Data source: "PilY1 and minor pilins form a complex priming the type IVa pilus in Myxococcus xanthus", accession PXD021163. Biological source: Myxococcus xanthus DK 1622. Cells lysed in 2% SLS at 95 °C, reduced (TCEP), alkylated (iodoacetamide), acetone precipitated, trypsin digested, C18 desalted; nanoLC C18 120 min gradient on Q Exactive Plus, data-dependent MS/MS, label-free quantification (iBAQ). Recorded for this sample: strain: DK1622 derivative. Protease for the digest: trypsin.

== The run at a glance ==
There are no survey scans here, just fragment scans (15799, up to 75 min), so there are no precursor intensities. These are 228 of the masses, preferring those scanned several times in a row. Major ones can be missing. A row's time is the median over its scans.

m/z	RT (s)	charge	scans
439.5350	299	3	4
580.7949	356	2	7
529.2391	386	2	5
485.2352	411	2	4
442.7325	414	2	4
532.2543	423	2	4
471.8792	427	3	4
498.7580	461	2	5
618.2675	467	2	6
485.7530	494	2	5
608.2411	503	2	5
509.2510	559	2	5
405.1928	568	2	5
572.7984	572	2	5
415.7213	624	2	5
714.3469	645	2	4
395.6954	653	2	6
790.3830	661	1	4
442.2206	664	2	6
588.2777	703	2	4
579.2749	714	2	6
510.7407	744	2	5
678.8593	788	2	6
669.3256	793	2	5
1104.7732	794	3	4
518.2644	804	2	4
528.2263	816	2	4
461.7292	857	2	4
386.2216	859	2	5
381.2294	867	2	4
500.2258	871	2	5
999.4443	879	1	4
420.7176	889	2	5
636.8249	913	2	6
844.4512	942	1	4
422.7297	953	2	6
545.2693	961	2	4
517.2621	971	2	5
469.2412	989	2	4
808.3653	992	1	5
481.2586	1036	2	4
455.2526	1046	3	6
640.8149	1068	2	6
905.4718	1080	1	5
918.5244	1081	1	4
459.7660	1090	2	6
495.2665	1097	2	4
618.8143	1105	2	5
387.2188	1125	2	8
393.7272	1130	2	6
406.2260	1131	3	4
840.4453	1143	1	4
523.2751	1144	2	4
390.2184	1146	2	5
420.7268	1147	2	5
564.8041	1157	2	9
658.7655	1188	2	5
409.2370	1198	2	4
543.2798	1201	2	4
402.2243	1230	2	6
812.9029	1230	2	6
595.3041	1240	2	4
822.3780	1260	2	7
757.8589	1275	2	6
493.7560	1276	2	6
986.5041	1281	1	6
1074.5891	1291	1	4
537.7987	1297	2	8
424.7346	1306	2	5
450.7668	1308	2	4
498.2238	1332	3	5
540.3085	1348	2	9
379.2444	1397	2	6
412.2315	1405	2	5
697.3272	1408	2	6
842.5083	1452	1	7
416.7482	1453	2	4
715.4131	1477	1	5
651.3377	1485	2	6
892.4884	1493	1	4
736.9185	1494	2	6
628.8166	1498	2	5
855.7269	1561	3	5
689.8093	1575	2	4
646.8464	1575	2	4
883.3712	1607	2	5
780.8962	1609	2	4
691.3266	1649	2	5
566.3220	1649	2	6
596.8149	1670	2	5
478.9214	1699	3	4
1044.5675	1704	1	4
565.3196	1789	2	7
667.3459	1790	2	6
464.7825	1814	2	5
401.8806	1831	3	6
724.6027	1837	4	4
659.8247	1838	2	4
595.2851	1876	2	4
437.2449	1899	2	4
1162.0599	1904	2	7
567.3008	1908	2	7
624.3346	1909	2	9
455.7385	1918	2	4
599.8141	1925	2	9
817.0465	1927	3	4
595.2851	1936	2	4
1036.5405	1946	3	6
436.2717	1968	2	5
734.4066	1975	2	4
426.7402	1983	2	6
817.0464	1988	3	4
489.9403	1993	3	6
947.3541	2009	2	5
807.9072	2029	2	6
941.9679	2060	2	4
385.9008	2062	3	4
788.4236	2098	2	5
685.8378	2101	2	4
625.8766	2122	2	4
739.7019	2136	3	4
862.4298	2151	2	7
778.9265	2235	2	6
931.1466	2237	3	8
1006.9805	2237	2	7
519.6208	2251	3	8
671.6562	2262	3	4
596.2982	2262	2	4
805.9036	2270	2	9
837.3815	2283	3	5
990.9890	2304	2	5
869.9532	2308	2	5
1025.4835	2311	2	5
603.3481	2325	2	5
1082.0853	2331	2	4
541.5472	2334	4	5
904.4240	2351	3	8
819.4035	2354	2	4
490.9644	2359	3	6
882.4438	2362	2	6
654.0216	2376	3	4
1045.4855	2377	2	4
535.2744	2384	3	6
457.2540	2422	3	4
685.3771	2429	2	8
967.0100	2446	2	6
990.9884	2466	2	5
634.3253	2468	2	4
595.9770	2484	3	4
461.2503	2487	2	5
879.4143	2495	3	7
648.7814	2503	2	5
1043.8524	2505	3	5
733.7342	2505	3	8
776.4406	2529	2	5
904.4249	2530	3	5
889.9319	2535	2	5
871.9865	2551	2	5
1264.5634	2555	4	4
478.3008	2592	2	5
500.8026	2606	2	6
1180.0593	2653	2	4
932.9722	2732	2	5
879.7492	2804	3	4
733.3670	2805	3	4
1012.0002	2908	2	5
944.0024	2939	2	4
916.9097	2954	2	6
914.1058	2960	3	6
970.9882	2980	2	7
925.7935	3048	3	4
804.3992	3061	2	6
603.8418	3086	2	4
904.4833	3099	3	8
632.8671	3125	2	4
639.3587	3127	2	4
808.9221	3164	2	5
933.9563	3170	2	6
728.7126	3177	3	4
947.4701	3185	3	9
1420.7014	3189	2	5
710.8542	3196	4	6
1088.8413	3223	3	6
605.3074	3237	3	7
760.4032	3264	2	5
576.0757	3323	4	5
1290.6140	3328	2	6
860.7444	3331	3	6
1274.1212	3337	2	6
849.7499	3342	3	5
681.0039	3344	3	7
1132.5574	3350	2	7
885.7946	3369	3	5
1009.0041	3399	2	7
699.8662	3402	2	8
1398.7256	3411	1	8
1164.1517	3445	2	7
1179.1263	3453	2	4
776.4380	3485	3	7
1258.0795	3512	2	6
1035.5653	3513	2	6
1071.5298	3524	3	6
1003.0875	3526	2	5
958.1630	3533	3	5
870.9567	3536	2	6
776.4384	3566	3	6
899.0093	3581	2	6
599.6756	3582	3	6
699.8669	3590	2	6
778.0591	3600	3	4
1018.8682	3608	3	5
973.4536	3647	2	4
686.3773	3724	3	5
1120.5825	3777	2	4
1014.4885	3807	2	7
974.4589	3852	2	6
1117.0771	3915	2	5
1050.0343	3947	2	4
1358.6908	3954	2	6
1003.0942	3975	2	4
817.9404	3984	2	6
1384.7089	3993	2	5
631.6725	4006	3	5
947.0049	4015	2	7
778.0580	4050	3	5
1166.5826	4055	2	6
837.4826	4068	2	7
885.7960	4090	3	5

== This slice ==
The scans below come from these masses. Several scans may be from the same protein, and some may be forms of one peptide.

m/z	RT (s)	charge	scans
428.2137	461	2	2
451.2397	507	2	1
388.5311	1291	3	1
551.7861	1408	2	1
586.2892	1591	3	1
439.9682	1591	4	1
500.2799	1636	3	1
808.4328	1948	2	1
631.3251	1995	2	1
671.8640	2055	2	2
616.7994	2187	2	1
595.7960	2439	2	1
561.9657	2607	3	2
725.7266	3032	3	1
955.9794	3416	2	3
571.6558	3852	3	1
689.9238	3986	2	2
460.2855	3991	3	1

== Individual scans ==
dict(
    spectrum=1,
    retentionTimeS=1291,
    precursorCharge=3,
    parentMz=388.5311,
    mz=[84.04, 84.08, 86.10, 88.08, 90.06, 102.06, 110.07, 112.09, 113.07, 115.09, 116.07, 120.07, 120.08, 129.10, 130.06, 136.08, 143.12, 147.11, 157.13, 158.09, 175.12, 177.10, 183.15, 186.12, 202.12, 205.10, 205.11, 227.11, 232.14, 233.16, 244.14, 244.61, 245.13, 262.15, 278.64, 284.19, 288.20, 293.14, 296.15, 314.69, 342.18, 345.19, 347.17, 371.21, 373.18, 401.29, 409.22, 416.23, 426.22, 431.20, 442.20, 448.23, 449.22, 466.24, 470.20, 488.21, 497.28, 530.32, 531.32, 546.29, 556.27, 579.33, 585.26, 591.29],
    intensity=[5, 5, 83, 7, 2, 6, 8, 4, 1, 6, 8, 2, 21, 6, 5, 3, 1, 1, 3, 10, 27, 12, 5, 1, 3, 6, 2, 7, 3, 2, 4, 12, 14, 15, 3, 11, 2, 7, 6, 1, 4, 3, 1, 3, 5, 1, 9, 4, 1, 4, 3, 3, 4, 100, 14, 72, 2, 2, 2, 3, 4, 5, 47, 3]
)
Assigned peaks:
y1 +R	175.12
y2 +S	262.15
y3 +F	409.22
y3++	205.11
y4 +G	466.24
y5 +L	579.33
b2 +SR	244.14
b3 +E	373.18
b4 +D	488.21
b4++	244.61
b5 +P	585.26
b5++	293.14
y1-NH3	158.09
y2-NH3	245.13
y4-H2O	448.23
y4-NH3	449.22
b2-NH3	227.11
b4-H2O	470.20
a3	345.19
int(GF-CO)	177.10
int(GF)	205.10
imm(E-H2O)	84.04
imm(L/I)	86.10
imm(E)	102.06
imm(R-NH3)	112.09
imm(F)	120.08
Peptide call: SREDPLGFSR (prob. 99%)
Source protein: Signal peptide peptidase SppA, 36K type (sppA, Q1D9H3)

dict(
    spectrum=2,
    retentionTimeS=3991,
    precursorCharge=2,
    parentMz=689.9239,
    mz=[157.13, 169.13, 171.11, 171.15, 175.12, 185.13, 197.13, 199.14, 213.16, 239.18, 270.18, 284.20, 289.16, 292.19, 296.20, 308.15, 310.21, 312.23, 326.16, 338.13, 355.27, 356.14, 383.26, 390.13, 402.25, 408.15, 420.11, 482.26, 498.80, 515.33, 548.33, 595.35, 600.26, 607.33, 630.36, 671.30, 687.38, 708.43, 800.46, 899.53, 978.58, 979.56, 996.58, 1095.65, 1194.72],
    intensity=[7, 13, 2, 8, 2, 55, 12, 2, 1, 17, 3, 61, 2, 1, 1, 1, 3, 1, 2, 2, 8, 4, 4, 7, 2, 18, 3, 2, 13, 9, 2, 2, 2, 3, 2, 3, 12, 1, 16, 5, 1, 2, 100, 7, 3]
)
Assigned peaks:
y1 +R	175.12
y3 +GG	289.16
y4 +I	402.25
y5 +I	515.33
y6 +D	630.36
y7 +G	687.38
y8 +L	800.46
y9 +V	899.53
y10 +P	996.58
y10++	498.80
y11 +V	1095.65
y11++	548.33
y12 +V	1194.72
b2 +IA	185.13
b3 +V	284.20
b4 +V	383.26
y10-H2O	978.58
y10-NH3	979.56
a2	157.13
a4	355.27
int(VP-CO)	169.13
int(AV)	171.11
int(VV-CO)	171.15
int(VP)	197.13
int(VV)	199.14
int(VL)	213.16
int(AVV)	270.18
int(VVP)	296.20
int(PVL)	310.21
int(PVLGD)	482.26
int(PVLGDI)	595.35
Peptide call: IAVVPVLGDIIGGR (prob. 99%)
Source protein: Signal peptide peptidase SppA, 36K type (sppA, Q1D9H3)

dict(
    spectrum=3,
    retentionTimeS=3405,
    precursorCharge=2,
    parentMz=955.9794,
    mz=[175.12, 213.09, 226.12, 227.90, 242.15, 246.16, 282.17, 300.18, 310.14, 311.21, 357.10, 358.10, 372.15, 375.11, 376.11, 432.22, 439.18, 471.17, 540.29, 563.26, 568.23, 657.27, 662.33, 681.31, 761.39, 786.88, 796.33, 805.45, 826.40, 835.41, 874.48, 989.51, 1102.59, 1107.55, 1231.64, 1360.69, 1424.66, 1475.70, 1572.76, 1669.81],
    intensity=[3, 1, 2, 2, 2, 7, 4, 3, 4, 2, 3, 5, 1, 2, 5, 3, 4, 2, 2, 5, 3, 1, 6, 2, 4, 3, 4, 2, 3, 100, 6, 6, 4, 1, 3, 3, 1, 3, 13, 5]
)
Assigned peaks:
y1 +R	175.12
y2 +A	246.16
y4 +GE	432.22
y5 +M	563.26
y6 +V	662.33
y7 +V	761.39
y8 +L	874.48
y9 +D	989.51
y10 +L	1102.59
y11 +E	1231.64
y12 +E	1360.69
y13 +D	1475.70
y14 +P	1572.76
y14++	786.88
y15 +P	1669.81
y15++	835.41
b3 +AGI	242.15
y15-H2O++	826.40
int(PD)	213.09
int(PPD)	310.14
int(PPDE)	439.18
int(PDEE)	471.17
int(PPDEE)	568.23
int(PPDEEL)	681.31
Peptide call: AGIPPDEELDLVVMGEAR (prob. 99%)
Source protein: Signal peptide peptidase SppA, 36K type (sppA, Q1D9H3)

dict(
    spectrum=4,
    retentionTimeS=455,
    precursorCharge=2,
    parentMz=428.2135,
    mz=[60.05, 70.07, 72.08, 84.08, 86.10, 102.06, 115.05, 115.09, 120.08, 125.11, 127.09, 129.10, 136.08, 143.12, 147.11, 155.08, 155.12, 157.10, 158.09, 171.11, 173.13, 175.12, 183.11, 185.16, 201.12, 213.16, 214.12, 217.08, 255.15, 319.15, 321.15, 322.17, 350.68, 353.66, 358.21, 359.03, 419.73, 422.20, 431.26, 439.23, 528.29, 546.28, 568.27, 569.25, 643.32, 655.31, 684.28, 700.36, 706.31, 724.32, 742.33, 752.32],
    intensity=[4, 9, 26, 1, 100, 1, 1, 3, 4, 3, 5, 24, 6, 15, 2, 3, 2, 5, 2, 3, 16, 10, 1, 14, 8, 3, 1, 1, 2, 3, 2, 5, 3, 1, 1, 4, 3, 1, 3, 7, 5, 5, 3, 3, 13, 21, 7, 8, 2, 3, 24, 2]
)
Assigned peaks:
y1 +R	175.12
y3 +TY	439.23
y4 +E	568.27
y5 +S	655.31
y6 +S	742.33
b2 +LS	201.12
y1-NH3	158.09
y2-NH3	321.15
y3-NH3	422.20
y5-H2O++	319.15
y6-H2O	724.32
b2-H2O	183.11
a2	173.13
int(SE)	217.08
imm(S)	60.05
imm(L/I)	86.10
imm(E)	102.06
imm(Y)	136.08
Peptide call: LSSETYR (prob. 99%)
Source protein: Signal peptide peptidase SppA, 36K type (sppA, Q1D9H3)
Further peaks fit a co-eluting peptide: GVGPDGQVK (2+), giving y1 147.11, b2 157.10, b3 214.12, y4 431.26, y5 546.28, y7 700.36

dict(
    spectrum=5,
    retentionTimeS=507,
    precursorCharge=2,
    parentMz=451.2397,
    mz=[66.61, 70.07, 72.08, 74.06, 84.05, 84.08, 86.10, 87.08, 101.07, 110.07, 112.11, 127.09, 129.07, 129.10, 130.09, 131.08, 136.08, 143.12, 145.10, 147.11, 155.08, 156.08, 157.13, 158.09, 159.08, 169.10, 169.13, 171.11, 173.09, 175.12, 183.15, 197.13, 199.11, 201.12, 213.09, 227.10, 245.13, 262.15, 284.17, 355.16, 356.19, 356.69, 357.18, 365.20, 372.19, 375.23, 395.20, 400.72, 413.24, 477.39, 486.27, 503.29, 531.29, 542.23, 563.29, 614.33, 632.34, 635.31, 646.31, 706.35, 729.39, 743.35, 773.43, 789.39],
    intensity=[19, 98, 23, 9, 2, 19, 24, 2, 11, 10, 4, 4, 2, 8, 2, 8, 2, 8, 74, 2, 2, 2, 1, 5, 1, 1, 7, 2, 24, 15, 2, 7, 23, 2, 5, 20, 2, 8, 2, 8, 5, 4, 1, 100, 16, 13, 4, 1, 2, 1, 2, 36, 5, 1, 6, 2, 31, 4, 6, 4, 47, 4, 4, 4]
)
Assigned peaks:
y1 +R	175.12
y2 +S	262.15
y3 +L	375.23
y4 +Q	503.29
y5 +E	632.34
y6 +P	729.39
y6++	365.20
y7++ +A	400.72
b2 +TA	173.09
y1-NH3	158.09
y2-NH3	245.13
y4-NH3	486.27
y5-H2O	614.33
y6-H2O++	356.19
y6-NH3++	356.69
b2-H2O	155.08
a1	74.06
a2	145.10
int(AP)	169.10
int(PE-CO)	199.11
int(LS)	201.12
int(PE)	227.10
int(PEQ)	355.16
imm(P)	70.07
imm(E-H2O)	84.05
imm(L/I)	86.10
imm(Q)	101.07
Peptide call: TAPEQLSR (prob. 99%)
Source protein: Signal peptide peptidase SppA, 36K type (sppA, Q1D9H3)

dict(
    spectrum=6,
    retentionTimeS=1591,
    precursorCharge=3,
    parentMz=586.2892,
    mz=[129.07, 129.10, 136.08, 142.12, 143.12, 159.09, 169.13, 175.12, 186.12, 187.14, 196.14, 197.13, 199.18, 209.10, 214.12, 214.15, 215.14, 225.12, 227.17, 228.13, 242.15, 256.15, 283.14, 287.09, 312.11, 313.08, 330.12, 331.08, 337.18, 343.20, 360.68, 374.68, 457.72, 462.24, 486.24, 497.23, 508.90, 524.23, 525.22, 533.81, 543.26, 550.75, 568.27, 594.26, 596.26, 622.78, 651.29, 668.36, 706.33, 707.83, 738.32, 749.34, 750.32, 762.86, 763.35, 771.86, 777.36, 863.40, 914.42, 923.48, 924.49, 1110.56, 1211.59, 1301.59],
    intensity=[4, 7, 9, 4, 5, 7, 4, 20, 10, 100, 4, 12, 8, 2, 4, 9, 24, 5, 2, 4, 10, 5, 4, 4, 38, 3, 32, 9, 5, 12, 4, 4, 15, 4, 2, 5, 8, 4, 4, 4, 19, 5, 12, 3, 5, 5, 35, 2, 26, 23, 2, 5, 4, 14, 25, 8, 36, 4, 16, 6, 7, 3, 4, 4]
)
Assigned peaks:
y1 +R	175.12
y4 +SSH	486.24
y5 +G	543.26
y6 +Y	706.33
y7 +A	777.36
y8 +H	914.42
y8++	457.72
y9++ +W	550.75
y11++ +GS	622.78
y12 +G	1301.59
y12++	651.29
y13++ +L	707.83
y14++ +Q	771.86
b2 +TL	215.14
b3 +Q	343.20
y14-H2O++	762.86
y14-NH3++	763.35
b2-H2O	197.13
a2	187.14
int(HA)	209.10
int(LQ-CO)	214.15
int(LGG)	228.13
int(LQ)	242.15
imm(Y)	136.08
imm(W)	159.09
Peptide call: TLQLGGSWHAYGSSHR (prob. 99%)
Source protein: Signal peptide peptidase SppA, 36K type (sppA, Q1D9H3)

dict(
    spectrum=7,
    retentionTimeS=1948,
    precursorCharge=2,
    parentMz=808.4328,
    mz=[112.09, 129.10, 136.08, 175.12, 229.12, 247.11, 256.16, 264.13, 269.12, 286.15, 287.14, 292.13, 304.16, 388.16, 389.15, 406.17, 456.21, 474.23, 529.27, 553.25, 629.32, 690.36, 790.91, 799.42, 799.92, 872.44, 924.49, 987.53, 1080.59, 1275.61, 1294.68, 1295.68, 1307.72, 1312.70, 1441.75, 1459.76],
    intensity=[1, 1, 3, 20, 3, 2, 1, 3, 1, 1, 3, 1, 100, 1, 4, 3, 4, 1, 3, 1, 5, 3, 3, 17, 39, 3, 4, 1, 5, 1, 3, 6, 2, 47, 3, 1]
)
Assigned peaks:
y1 +R	175.12
y2 +E	304.16
y5 +PLD	629.32
b2 +QY	292.13
b3 +N	406.17
b9	987.53
b12 +PLD	1312.70
b13 +E	1441.75
y2-H2O	286.15
y2-NH3	287.14
y8-NH3	924.49
y10-NH3	1080.59
y12-NH3	1307.72
b3-H2O	388.16
b3-NH3	389.15
b12-H2O	1294.68
b12-NH3	1295.68
a2	264.13
precursor-H2O++	799.42
precursor-NH3++	799.92
int(LD)	229.12
int(VGV)	256.16
imm(R-NH3)	112.09
imm(Y)	136.08
Peptide call: QYNLGVGVRPLDER (prob. 90%)
Source protein: Signal peptide peptidase SppA, 36K type (sppA, Q1D9H3)

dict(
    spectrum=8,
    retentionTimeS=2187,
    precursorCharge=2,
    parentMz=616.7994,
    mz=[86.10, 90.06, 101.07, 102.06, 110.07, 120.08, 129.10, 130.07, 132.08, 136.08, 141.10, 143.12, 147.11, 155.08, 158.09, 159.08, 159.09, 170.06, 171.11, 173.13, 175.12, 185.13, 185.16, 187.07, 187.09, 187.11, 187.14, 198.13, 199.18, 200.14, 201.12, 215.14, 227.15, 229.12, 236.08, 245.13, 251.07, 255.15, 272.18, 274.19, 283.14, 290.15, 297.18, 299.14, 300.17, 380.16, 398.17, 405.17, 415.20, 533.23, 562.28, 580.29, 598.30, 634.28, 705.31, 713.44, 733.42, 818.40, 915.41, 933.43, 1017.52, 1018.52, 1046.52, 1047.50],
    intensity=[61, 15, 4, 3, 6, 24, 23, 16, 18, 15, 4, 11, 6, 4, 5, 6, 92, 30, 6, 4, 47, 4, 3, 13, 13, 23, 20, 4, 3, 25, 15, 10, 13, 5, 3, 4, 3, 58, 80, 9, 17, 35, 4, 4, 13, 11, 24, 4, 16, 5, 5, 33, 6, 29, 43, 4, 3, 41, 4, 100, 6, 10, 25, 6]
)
Assigned peaks:
y1 +R	175.12
y2 +D	290.15
y3 +D	405.17
y4 +Q	533.23
y5 +T	634.28
y6 +A	705.31
y7 +L	818.40
y8 +D	933.43
y9 +L	1046.52
b2 +WL	300.17
b3 +D	415.20
y1-NH3	158.09
y8-H2O	915.41
a2	272.18
int(LA)	185.13
int(LD-CO)	201.12
int(LD)	229.12
imm(L/I)	86.10
imm(Q)	101.07
imm(W)	159.09
Peptide call: WLDLATQDDR (prob. 99%)
Source protein: Signal peptide peptidase SppA, 36K type (sppA, Q1D9H3)

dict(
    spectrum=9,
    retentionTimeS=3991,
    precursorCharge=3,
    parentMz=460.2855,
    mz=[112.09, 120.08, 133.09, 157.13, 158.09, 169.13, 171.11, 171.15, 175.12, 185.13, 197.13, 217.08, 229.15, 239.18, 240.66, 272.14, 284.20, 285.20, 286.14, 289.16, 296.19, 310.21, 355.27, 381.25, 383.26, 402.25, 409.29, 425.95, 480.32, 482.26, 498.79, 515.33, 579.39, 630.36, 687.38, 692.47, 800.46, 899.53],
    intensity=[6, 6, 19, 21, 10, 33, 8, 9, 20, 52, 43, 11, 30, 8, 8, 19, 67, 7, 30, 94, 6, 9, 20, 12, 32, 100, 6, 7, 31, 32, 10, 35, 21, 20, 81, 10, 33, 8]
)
Same neutral mass as scan 2, at another charge and at about the same time. Shared peaks include scan 2's y3, y4, y5, y6, y7, y8, y9 and y10++.
Assigned peaks:
y1 +R	175.12
y3 +GG	289.16
y4 +I	402.25
y5 +I	515.33
y6 +D	630.36
y7 +G	687.38
y8 +L	800.46
y9 +V	899.53
y10++ +P	498.79
b2 +IA	185.13
b3 +V	284.20
b4 +V	383.26
b5 +P	480.32
b6 +V	579.39
b7 +L	692.47
y1-NH3	158.09
y3-NH3	272.14
a2	157.13
a4	355.27
int(VP-CO)	169.13
int(AV)	171.11
int(VP)	197.13
int(LGD)	286.14
int(VVP)	296.19
int(PVL)	310.21
int(PVLGD)	482.26
imm(R-NH3)	112.09
Peptide call: IAVVPVLGDIIGGR (prob. 99%)
Source protein: Signal peptide peptidase SppA, 36K type (sppA, Q1D9H3)

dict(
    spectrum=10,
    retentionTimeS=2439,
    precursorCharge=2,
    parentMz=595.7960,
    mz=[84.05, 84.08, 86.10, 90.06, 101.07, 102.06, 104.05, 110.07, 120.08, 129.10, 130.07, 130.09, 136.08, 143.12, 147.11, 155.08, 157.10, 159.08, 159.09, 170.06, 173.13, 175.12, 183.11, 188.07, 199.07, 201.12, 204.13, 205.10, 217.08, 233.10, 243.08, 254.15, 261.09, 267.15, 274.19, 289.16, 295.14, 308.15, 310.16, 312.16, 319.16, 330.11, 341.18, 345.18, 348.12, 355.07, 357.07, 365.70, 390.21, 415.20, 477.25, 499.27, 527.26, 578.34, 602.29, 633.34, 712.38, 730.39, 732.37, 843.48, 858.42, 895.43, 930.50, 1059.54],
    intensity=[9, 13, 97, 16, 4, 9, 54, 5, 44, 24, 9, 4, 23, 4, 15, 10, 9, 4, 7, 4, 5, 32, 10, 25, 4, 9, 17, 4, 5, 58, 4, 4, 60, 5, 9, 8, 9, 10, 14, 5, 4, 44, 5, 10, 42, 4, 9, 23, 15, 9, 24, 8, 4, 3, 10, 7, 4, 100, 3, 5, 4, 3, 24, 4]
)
Assigned peaks:
y1 +K	147.11
y2 +G	204.13
y3 +W	390.21
y4 +S	477.25
y6 +GV	633.34
y7 +P	730.39
y7++	365.70
y8 +L	843.48
y9 +S	930.50
y10 +E	1059.54
b2 +ME	261.09
b3 +S	348.12
y1-H2O	129.10
y1-NH3	130.09
y7-H2O	712.38
b2-H2O	243.08
b3-H2O	330.11
a2	233.10
int(PG)	155.08
int(GV)	157.10
int(SL-CO)	173.13
int(SL-H2O)	183.11
int(ES-H2O)	199.07
int(SL)	201.12
int(ES)	217.08
int(PGV)	254.15
int(PGVS)	341.18
int(PGVSW)	527.26
imm(E-H2O)	84.05
imm(K-NH3)	84.08
imm(L/I)	86.10
imm(E)	102.06
imm(M)	104.05
imm(W)	159.09
Peptide call: MESLPGVSWGK (prob. 99%)
Source protein: Signal peptide peptidase SppA, 36K type (sppA, Q1D9H3)

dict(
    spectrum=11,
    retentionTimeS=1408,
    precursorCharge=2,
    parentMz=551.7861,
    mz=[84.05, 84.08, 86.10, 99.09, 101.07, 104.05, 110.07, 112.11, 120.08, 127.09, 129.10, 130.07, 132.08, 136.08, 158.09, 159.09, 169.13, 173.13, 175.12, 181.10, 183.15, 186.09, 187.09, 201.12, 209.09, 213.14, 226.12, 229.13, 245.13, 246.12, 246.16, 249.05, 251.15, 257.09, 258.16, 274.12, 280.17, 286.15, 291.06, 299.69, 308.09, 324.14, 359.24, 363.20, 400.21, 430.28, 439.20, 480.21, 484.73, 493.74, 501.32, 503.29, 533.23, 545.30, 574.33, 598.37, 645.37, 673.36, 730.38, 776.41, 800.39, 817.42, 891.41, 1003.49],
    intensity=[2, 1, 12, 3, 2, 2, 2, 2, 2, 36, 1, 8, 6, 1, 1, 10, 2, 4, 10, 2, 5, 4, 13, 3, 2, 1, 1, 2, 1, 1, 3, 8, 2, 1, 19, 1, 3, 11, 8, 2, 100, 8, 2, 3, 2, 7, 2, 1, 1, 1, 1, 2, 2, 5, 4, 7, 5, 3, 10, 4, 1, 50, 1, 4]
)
Assigned peaks:
y1 +R	175.12
y2 +A	246.16
y3 +L	359.24
y4 +A	430.28
y5 +D	545.30
y6 +Q	673.36
y7 +G	730.38
y8 +S	817.42
y9 +W	1003.49
b2 +VW	286.15
y1-NH3	158.09
y2-NH3	229.13
y8-NH3	800.39
y8-H2O++	400.21
y9-NH3++	493.74
a2	258.16
imm(Q-NH3)	84.05
imm(L/I)	86.10
imm(Q)	101.07
imm(W)	159.09
Peptide call: VWSGQDALAR (prob. 99%)
Source protein: Signal peptide peptidase SppA, 36K type (sppA, Q1D9H3)

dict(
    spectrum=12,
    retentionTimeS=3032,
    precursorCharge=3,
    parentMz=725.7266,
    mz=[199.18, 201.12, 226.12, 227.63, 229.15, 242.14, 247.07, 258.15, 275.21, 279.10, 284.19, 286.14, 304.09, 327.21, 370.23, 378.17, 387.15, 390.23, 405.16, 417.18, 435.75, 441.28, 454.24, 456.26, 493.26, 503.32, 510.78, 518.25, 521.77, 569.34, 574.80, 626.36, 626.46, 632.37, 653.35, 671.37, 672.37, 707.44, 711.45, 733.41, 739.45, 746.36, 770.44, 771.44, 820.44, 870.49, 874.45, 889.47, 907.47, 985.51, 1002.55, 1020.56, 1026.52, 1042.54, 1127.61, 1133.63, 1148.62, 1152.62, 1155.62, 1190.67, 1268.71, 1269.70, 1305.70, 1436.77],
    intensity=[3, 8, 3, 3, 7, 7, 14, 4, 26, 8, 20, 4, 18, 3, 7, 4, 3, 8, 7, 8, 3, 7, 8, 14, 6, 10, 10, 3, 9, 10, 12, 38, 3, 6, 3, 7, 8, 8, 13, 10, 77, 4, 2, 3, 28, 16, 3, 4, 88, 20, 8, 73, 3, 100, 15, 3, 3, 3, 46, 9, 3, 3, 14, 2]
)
Assigned peaks:
y2 +KK	275.21
y3 +D	390.23
y4 +L	503.32
y5 +E	632.37
y6 +T	733.41
y7 +S	820.44
y8 +S	907.47
y8++	454.24
y9 +I	1020.56
y9++	510.78
y10 +I	1133.63
y11 +G	1190.67
y12 +D	1305.70
y12++	653.35
b3 +RAV	327.21
b4 +E	456.26
b5 +L	569.34
b6 +G	626.36
b7 +L	739.45
b7++	370.23
b8 +M	870.49
b8++	435.75
b9 +D	985.51
b9++	493.26
b10 +G	1042.54
b10++	521.77
b11 +I	1155.62
b12 +I	1268.71
y8-H2O	889.47
y9-H2O	1002.55
a7	711.45
int(IS)	201.12
int(MD)	247.07
int(DGI)	286.14
int(MDG)	304.09
int(SSTE)	405.16
int(GLMD)	417.18
Peptide call: RAVELGLMDGIISSTELDKK (prob. 99%)
Source protein: Signal peptide peptidase SppA, 36K type (sppA, Q1D9H3)

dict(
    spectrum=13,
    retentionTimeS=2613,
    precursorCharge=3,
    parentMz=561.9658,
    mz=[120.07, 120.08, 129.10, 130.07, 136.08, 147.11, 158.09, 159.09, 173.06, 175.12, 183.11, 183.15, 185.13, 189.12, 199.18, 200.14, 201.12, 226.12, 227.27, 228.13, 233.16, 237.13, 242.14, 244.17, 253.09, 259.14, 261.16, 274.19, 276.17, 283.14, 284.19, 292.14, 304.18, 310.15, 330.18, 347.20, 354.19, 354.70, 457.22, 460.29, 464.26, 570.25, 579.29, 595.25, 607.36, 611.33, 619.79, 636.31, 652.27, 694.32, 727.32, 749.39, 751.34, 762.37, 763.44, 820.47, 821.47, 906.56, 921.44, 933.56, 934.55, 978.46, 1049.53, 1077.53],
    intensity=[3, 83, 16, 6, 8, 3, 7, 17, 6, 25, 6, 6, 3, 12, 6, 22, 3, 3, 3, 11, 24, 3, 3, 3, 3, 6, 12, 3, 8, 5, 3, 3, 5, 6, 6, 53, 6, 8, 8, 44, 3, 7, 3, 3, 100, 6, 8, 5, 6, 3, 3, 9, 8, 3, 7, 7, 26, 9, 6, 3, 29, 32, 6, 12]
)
Assigned peaks:
y1 +R	175.12
y2 +T	276.17
y3 +A	347.20
y4 +L	460.29
y5 +F	607.36
y5++	304.18
y7 +GV	763.44
b2 +NL	228.13
b4 +VH	464.26
b5 +D	579.29
b6 +G	636.31
b7 +L	749.39
b9 +GD	921.44
b10 +G	978.46
b11 +V	1077.53
y1-NH3	158.09
y2-NH3	259.14
y3-NH3	330.18
a2	200.14
a11	1049.53
int(DG)	173.06
int(LA)	185.13
int(FL-CO)	233.16
int(VH)	237.13
int(HD)	253.09
int(FL)	261.16
imm(F)	120.08
Peptide call: NLVHDGLGDGVFLATR (prob. 99%)
Source protein: Signal peptide peptidase SppA, 36K type (sppA, Q1D9H3)

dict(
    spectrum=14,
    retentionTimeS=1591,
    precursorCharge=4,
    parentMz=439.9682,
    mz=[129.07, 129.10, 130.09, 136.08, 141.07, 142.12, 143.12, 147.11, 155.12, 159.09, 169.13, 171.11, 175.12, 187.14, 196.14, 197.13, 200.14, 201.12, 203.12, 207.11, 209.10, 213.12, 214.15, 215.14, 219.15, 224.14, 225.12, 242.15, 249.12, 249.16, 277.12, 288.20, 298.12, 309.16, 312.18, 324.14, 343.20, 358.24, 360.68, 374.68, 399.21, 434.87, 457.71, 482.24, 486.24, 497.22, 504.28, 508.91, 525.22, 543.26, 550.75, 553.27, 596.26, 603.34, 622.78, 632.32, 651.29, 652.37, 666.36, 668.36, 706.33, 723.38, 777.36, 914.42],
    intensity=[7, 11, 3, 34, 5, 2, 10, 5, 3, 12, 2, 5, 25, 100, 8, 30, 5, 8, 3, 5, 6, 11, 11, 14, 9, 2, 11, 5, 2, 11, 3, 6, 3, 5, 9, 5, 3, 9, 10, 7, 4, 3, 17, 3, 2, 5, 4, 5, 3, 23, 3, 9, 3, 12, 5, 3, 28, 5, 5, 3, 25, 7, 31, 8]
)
The same neutral mass as scan 6, at another charge and at about the same time. Shared peaks include scan 6's y5, y6, y7, y8, y8++, y9++, y11++ and y12++.
Assigned peaks:
y1 +R	175.12
y2 +H	312.18
y3 +S	399.21
y4 +S	486.24
y5 +G	543.26
y6 +Y	706.33
y7 +A	777.36
y8 +H	914.42
y8++	457.71
y9++ +W	550.75
y11++ +GS	622.78
y12++ +G	651.29
b2 +TL	215.14
b3 +Q	343.20
b2-H2O	197.13
a2	187.14
int(LG-CO)	143.12
int(LG)	171.11
int(HA)	209.10
int(LQ-CO)	214.15
int(LQ)	242.15
int(WH)	324.14
imm(Y)	136.08
imm(W)	159.09
Peptide call: TLQLGGSWHAYGSSHR (prob. 99%)
Source protein: Signal peptide peptidase SppA, 36K type (sppA, Q1D9H3)

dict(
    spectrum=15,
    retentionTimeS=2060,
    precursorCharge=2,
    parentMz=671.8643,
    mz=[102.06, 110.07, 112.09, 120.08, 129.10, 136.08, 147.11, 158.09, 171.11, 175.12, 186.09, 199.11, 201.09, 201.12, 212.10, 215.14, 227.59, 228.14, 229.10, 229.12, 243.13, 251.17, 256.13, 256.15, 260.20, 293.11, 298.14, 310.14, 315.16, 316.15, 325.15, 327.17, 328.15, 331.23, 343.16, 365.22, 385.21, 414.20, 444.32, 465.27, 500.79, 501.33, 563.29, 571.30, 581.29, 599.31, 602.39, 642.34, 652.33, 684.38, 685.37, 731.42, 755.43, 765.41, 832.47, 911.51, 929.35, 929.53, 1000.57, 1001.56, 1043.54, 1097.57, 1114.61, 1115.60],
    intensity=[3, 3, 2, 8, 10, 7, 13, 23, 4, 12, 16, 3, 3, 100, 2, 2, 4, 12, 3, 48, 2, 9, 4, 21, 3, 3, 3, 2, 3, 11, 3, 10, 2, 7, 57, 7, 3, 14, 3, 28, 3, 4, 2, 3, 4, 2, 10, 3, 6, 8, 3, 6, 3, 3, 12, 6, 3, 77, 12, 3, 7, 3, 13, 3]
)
Assigned peaks:
y1 +K	147.11
y2 +L	260.20
y3 +A	331.23
y4 +L	444.32
y6 +GT	602.39
y7 +E	731.42
y8 +T	832.47
y9 +P	929.53
y9++	465.27
y10 +A	1000.57
y10++	500.79
y11 +N	1114.61
b2 +DI	229.12
b3 +N	343.16
b4 +A	414.20
y1-H2O	129.10
y9-H2O	911.51
y11-NH3	1097.57
b3-H2O	325.15
a2	201.12
a3	315.16
int(NA-CO)	158.09
int(PT-CO)	171.11
int(NA)	186.09
int(PT)	199.11
int(TL)	215.14
int(IN)	228.14
int(PTE-H2O)	310.14
int(PTE)	328.15
imm(E)	102.06
Peptide call: DINAPTEGTLALK (prob. 99%)
Source protein: Signal peptide peptidase SppA, 36K type (sppA, Q1D9H3)

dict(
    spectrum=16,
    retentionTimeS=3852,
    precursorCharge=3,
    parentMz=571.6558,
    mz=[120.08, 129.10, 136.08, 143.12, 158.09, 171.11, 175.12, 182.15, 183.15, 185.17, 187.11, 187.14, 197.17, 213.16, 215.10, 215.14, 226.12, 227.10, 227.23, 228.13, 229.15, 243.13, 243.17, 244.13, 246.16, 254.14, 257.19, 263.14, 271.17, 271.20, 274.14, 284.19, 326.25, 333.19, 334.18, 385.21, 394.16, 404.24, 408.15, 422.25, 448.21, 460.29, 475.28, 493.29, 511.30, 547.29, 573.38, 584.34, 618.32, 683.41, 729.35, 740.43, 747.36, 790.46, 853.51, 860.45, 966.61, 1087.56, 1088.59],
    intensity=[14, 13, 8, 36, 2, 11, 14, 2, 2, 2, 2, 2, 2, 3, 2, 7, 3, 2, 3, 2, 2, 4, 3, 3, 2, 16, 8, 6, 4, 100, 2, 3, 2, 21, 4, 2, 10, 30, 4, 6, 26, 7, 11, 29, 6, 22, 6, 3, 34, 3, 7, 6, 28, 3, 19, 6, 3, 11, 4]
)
Assigned peaks:
y1 +R	175.12
y2 +A	246.16
y3 +S	333.19
y4 +D	448.21
y5 +V	547.29
y5++	274.14
y6 +A	618.32
y7 +E	747.36
y8 +L	860.45
y11 +GGL	1087.56
b2 +GL	171.11
b4 +VD	385.21
b7 +KLG	683.41
b8 +G	740.43
b9 +L	853.51
b10 +L	966.61
y1-NH3	158.09
y7-H2O	729.35
b10-NH3++	475.28
a2	143.12
int(LV-CO)	185.17
int(LV)	213.16
int(VD)	215.10
int(LE-CO)	215.14
int(LGG)	228.13
int(LE)	243.13
int(DK)	244.13
Peptide call: GLVDKLGGLLEAVDSAR (prob. 99%)
Source protein: Signal peptide peptidase SppA, 36K type (sppA, Q1D9H3)

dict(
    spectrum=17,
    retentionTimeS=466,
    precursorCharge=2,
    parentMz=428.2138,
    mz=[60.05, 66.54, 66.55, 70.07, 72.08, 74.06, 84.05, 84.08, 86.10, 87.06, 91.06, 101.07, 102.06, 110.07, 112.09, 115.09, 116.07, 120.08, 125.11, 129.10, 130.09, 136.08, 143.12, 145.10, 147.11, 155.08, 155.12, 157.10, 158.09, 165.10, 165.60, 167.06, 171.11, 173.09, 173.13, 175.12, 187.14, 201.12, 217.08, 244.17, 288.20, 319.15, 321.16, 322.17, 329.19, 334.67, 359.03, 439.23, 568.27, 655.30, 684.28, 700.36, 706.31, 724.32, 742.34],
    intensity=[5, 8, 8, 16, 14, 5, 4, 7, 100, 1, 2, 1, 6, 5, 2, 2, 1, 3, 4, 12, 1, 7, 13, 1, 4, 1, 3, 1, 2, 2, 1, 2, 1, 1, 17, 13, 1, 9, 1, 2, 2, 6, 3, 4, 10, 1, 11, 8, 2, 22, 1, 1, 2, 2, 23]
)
Same precursor as scan 4 and at about the same time. Shared peaks include scan 4's b2, y1, y3, y4, y5 and y6.
Assigned peaks:
y1 +R	175.12
y3 +TY	439.23
y4 +E	568.27
y5 +S	655.30
y6 +S	742.34
b2 +LS	201.12
y1-NH3	158.09
y2-NH3	321.16
y5-H2O++	319.15
y6-H2O	724.32
a2	173.13
int(SE)	217.08
imm(S)	60.05
imm(T)	74.06
imm(E-H2O)	84.05
imm(L/I)	86.10
imm(E)	102.06
imm(R-NH3)	112.09
imm(Y)	136.08
Peptide call: LSSETYR (prob. 99%)
Source protein: Signal peptide peptidase SppA, 36K type (sppA, Q1D9H3)

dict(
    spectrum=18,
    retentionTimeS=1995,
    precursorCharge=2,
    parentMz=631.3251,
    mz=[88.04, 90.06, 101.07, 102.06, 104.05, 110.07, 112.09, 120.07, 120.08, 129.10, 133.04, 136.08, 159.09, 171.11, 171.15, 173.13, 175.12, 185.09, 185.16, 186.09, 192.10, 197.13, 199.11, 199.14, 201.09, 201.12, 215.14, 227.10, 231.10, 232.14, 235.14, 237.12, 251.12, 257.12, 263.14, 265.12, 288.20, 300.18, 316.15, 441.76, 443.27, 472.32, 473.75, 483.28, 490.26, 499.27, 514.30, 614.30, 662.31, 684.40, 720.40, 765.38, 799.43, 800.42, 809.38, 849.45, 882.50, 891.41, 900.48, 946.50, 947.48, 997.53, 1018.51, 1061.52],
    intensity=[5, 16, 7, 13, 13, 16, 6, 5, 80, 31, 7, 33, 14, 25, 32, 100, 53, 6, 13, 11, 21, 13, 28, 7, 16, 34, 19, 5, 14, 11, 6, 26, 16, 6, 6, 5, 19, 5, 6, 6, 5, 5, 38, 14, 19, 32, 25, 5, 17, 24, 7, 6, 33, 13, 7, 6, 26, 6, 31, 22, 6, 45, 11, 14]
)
Assigned peaks:
y1 +R	175.12
y2 +L	288.20
y4 +LA	472.32
y6 +M[Oxidation]T	720.40
y7 +E	849.45
y8 +P	946.50
y8++	473.75
y9 +D	1061.52
b2 +TV	201.12
b3 +D	316.15
y8-CH4SO	882.50
y8-CH4SO++	441.76
y9-CH4SO	997.53
a2	173.13
imm(D)	88.04
imm(E)	102.06
imm(M)	104.05
imm(R-NH3)	112.09
Peptide call: TVDPEM[Oxidation]TLALR (prob. 99%)
Source protein: Heme exporter protein C (ccmC, Q1D7B8)

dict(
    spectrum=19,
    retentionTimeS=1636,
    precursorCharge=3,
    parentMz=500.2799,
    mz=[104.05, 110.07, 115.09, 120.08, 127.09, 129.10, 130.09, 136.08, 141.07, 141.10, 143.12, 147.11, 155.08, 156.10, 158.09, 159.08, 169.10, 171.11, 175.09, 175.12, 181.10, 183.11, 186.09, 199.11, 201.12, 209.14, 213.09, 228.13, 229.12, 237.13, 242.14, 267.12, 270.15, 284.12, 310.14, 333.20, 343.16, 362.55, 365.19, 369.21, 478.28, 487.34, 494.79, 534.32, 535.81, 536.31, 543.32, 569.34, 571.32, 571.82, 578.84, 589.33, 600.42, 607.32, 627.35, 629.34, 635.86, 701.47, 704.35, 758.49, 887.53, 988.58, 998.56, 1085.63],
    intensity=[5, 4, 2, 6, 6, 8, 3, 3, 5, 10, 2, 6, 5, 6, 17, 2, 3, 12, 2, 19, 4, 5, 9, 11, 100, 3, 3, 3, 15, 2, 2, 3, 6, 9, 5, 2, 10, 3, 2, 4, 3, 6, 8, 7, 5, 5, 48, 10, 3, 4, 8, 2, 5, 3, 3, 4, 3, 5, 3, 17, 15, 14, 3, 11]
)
Against scan 15, the neutral mass is about 156.10 Da heavier. Shared peaks include scan 15's b2 and b3. Shifted by that mass: that scan's y3 to 487.34 (y4 here), y4 to 600.42 (y5 here), y6 to 758.49 (y7 here), y7 to 887.53 (y8 here), y8 to 988.58 (y9 here).
Assigned peaks:
y1 +R	175.12
y4 +ALK	487.34
y5 +L	600.42
y6 +T	701.47
y7 +G	758.49
y8 +E	887.53
y9 +T	988.58
y9++	494.79
y10 +P	1085.63
y10++	543.32
y11++ +A	578.84
y12++ +N	635.86
b2 +DI	229.12
b3 +N	343.16
y1-NH3	158.09
y10-H2O++	534.32
y12-NH3++	627.35
a2	201.12
int(GT-H2O)	141.07
int(AP-CO)	141.10
int(GT)	159.08
int(AP)	169.10
int(PT-CO)	171.11
int(PT-H2O)	181.10
int(NA)	186.09
int(PT)	199.11
int(IN)	228.13
int(APT)	270.15
Peptide call: DINAPTEGTLALKR (prob. 99%)
Source protein: Signal peptide peptidase SppA, 36K type (sppA, Q1D9H3)

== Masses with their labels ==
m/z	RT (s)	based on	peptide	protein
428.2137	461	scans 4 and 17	LSSETYR	sppA
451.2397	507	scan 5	TAPEQLSR	sppA
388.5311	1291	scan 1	SREDPLGFSR	sppA
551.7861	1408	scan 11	VWSGQDALAR	sppA
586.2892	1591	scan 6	TLQLGGSWHAYGSSHR	sppA
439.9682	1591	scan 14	TLQLGGSWHAYGSSHR	sppA
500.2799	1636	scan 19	DINAPTEGTLALKR	sppA
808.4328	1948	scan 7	QYNLGVGVRPLDER	sppA
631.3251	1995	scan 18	TVDPEM[Oxidation]TLALR	ccmC
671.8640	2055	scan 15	DINAPTEGTLALK	sppA
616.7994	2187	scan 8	WLDLATQDDR	sppA
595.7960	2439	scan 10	MESLPGVSWGK	sppA
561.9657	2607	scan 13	NLVHDGLGDGVFLATR	sppA
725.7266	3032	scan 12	RAVELGLMDGIISSTELDKK	sppA
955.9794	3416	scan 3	AGIPPDEELDLVVMGEAR	sppA
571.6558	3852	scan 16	GLVDKLGGLLEAVDSAR	sppA
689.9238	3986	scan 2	IAVVPVLGDIIGGR	sppA
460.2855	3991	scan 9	IAVVPVLGDIIGGR	sppA

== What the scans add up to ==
- Scans 1, 2, 3, 4, 5, 6, 7, 8, 9, 10, 11, 12, 13, 14, 15, 16, 17 and 19: 15 peptides of Signal peptide peptidase SppA, 36K type (sppA, Q1D9H3). These scans cover residues 75-90, 124-139, 167-194, 275-281, 324-333, 341-351, 431-438, 488-507, 537-560, 727-753 and 756-773 of its 832 residues.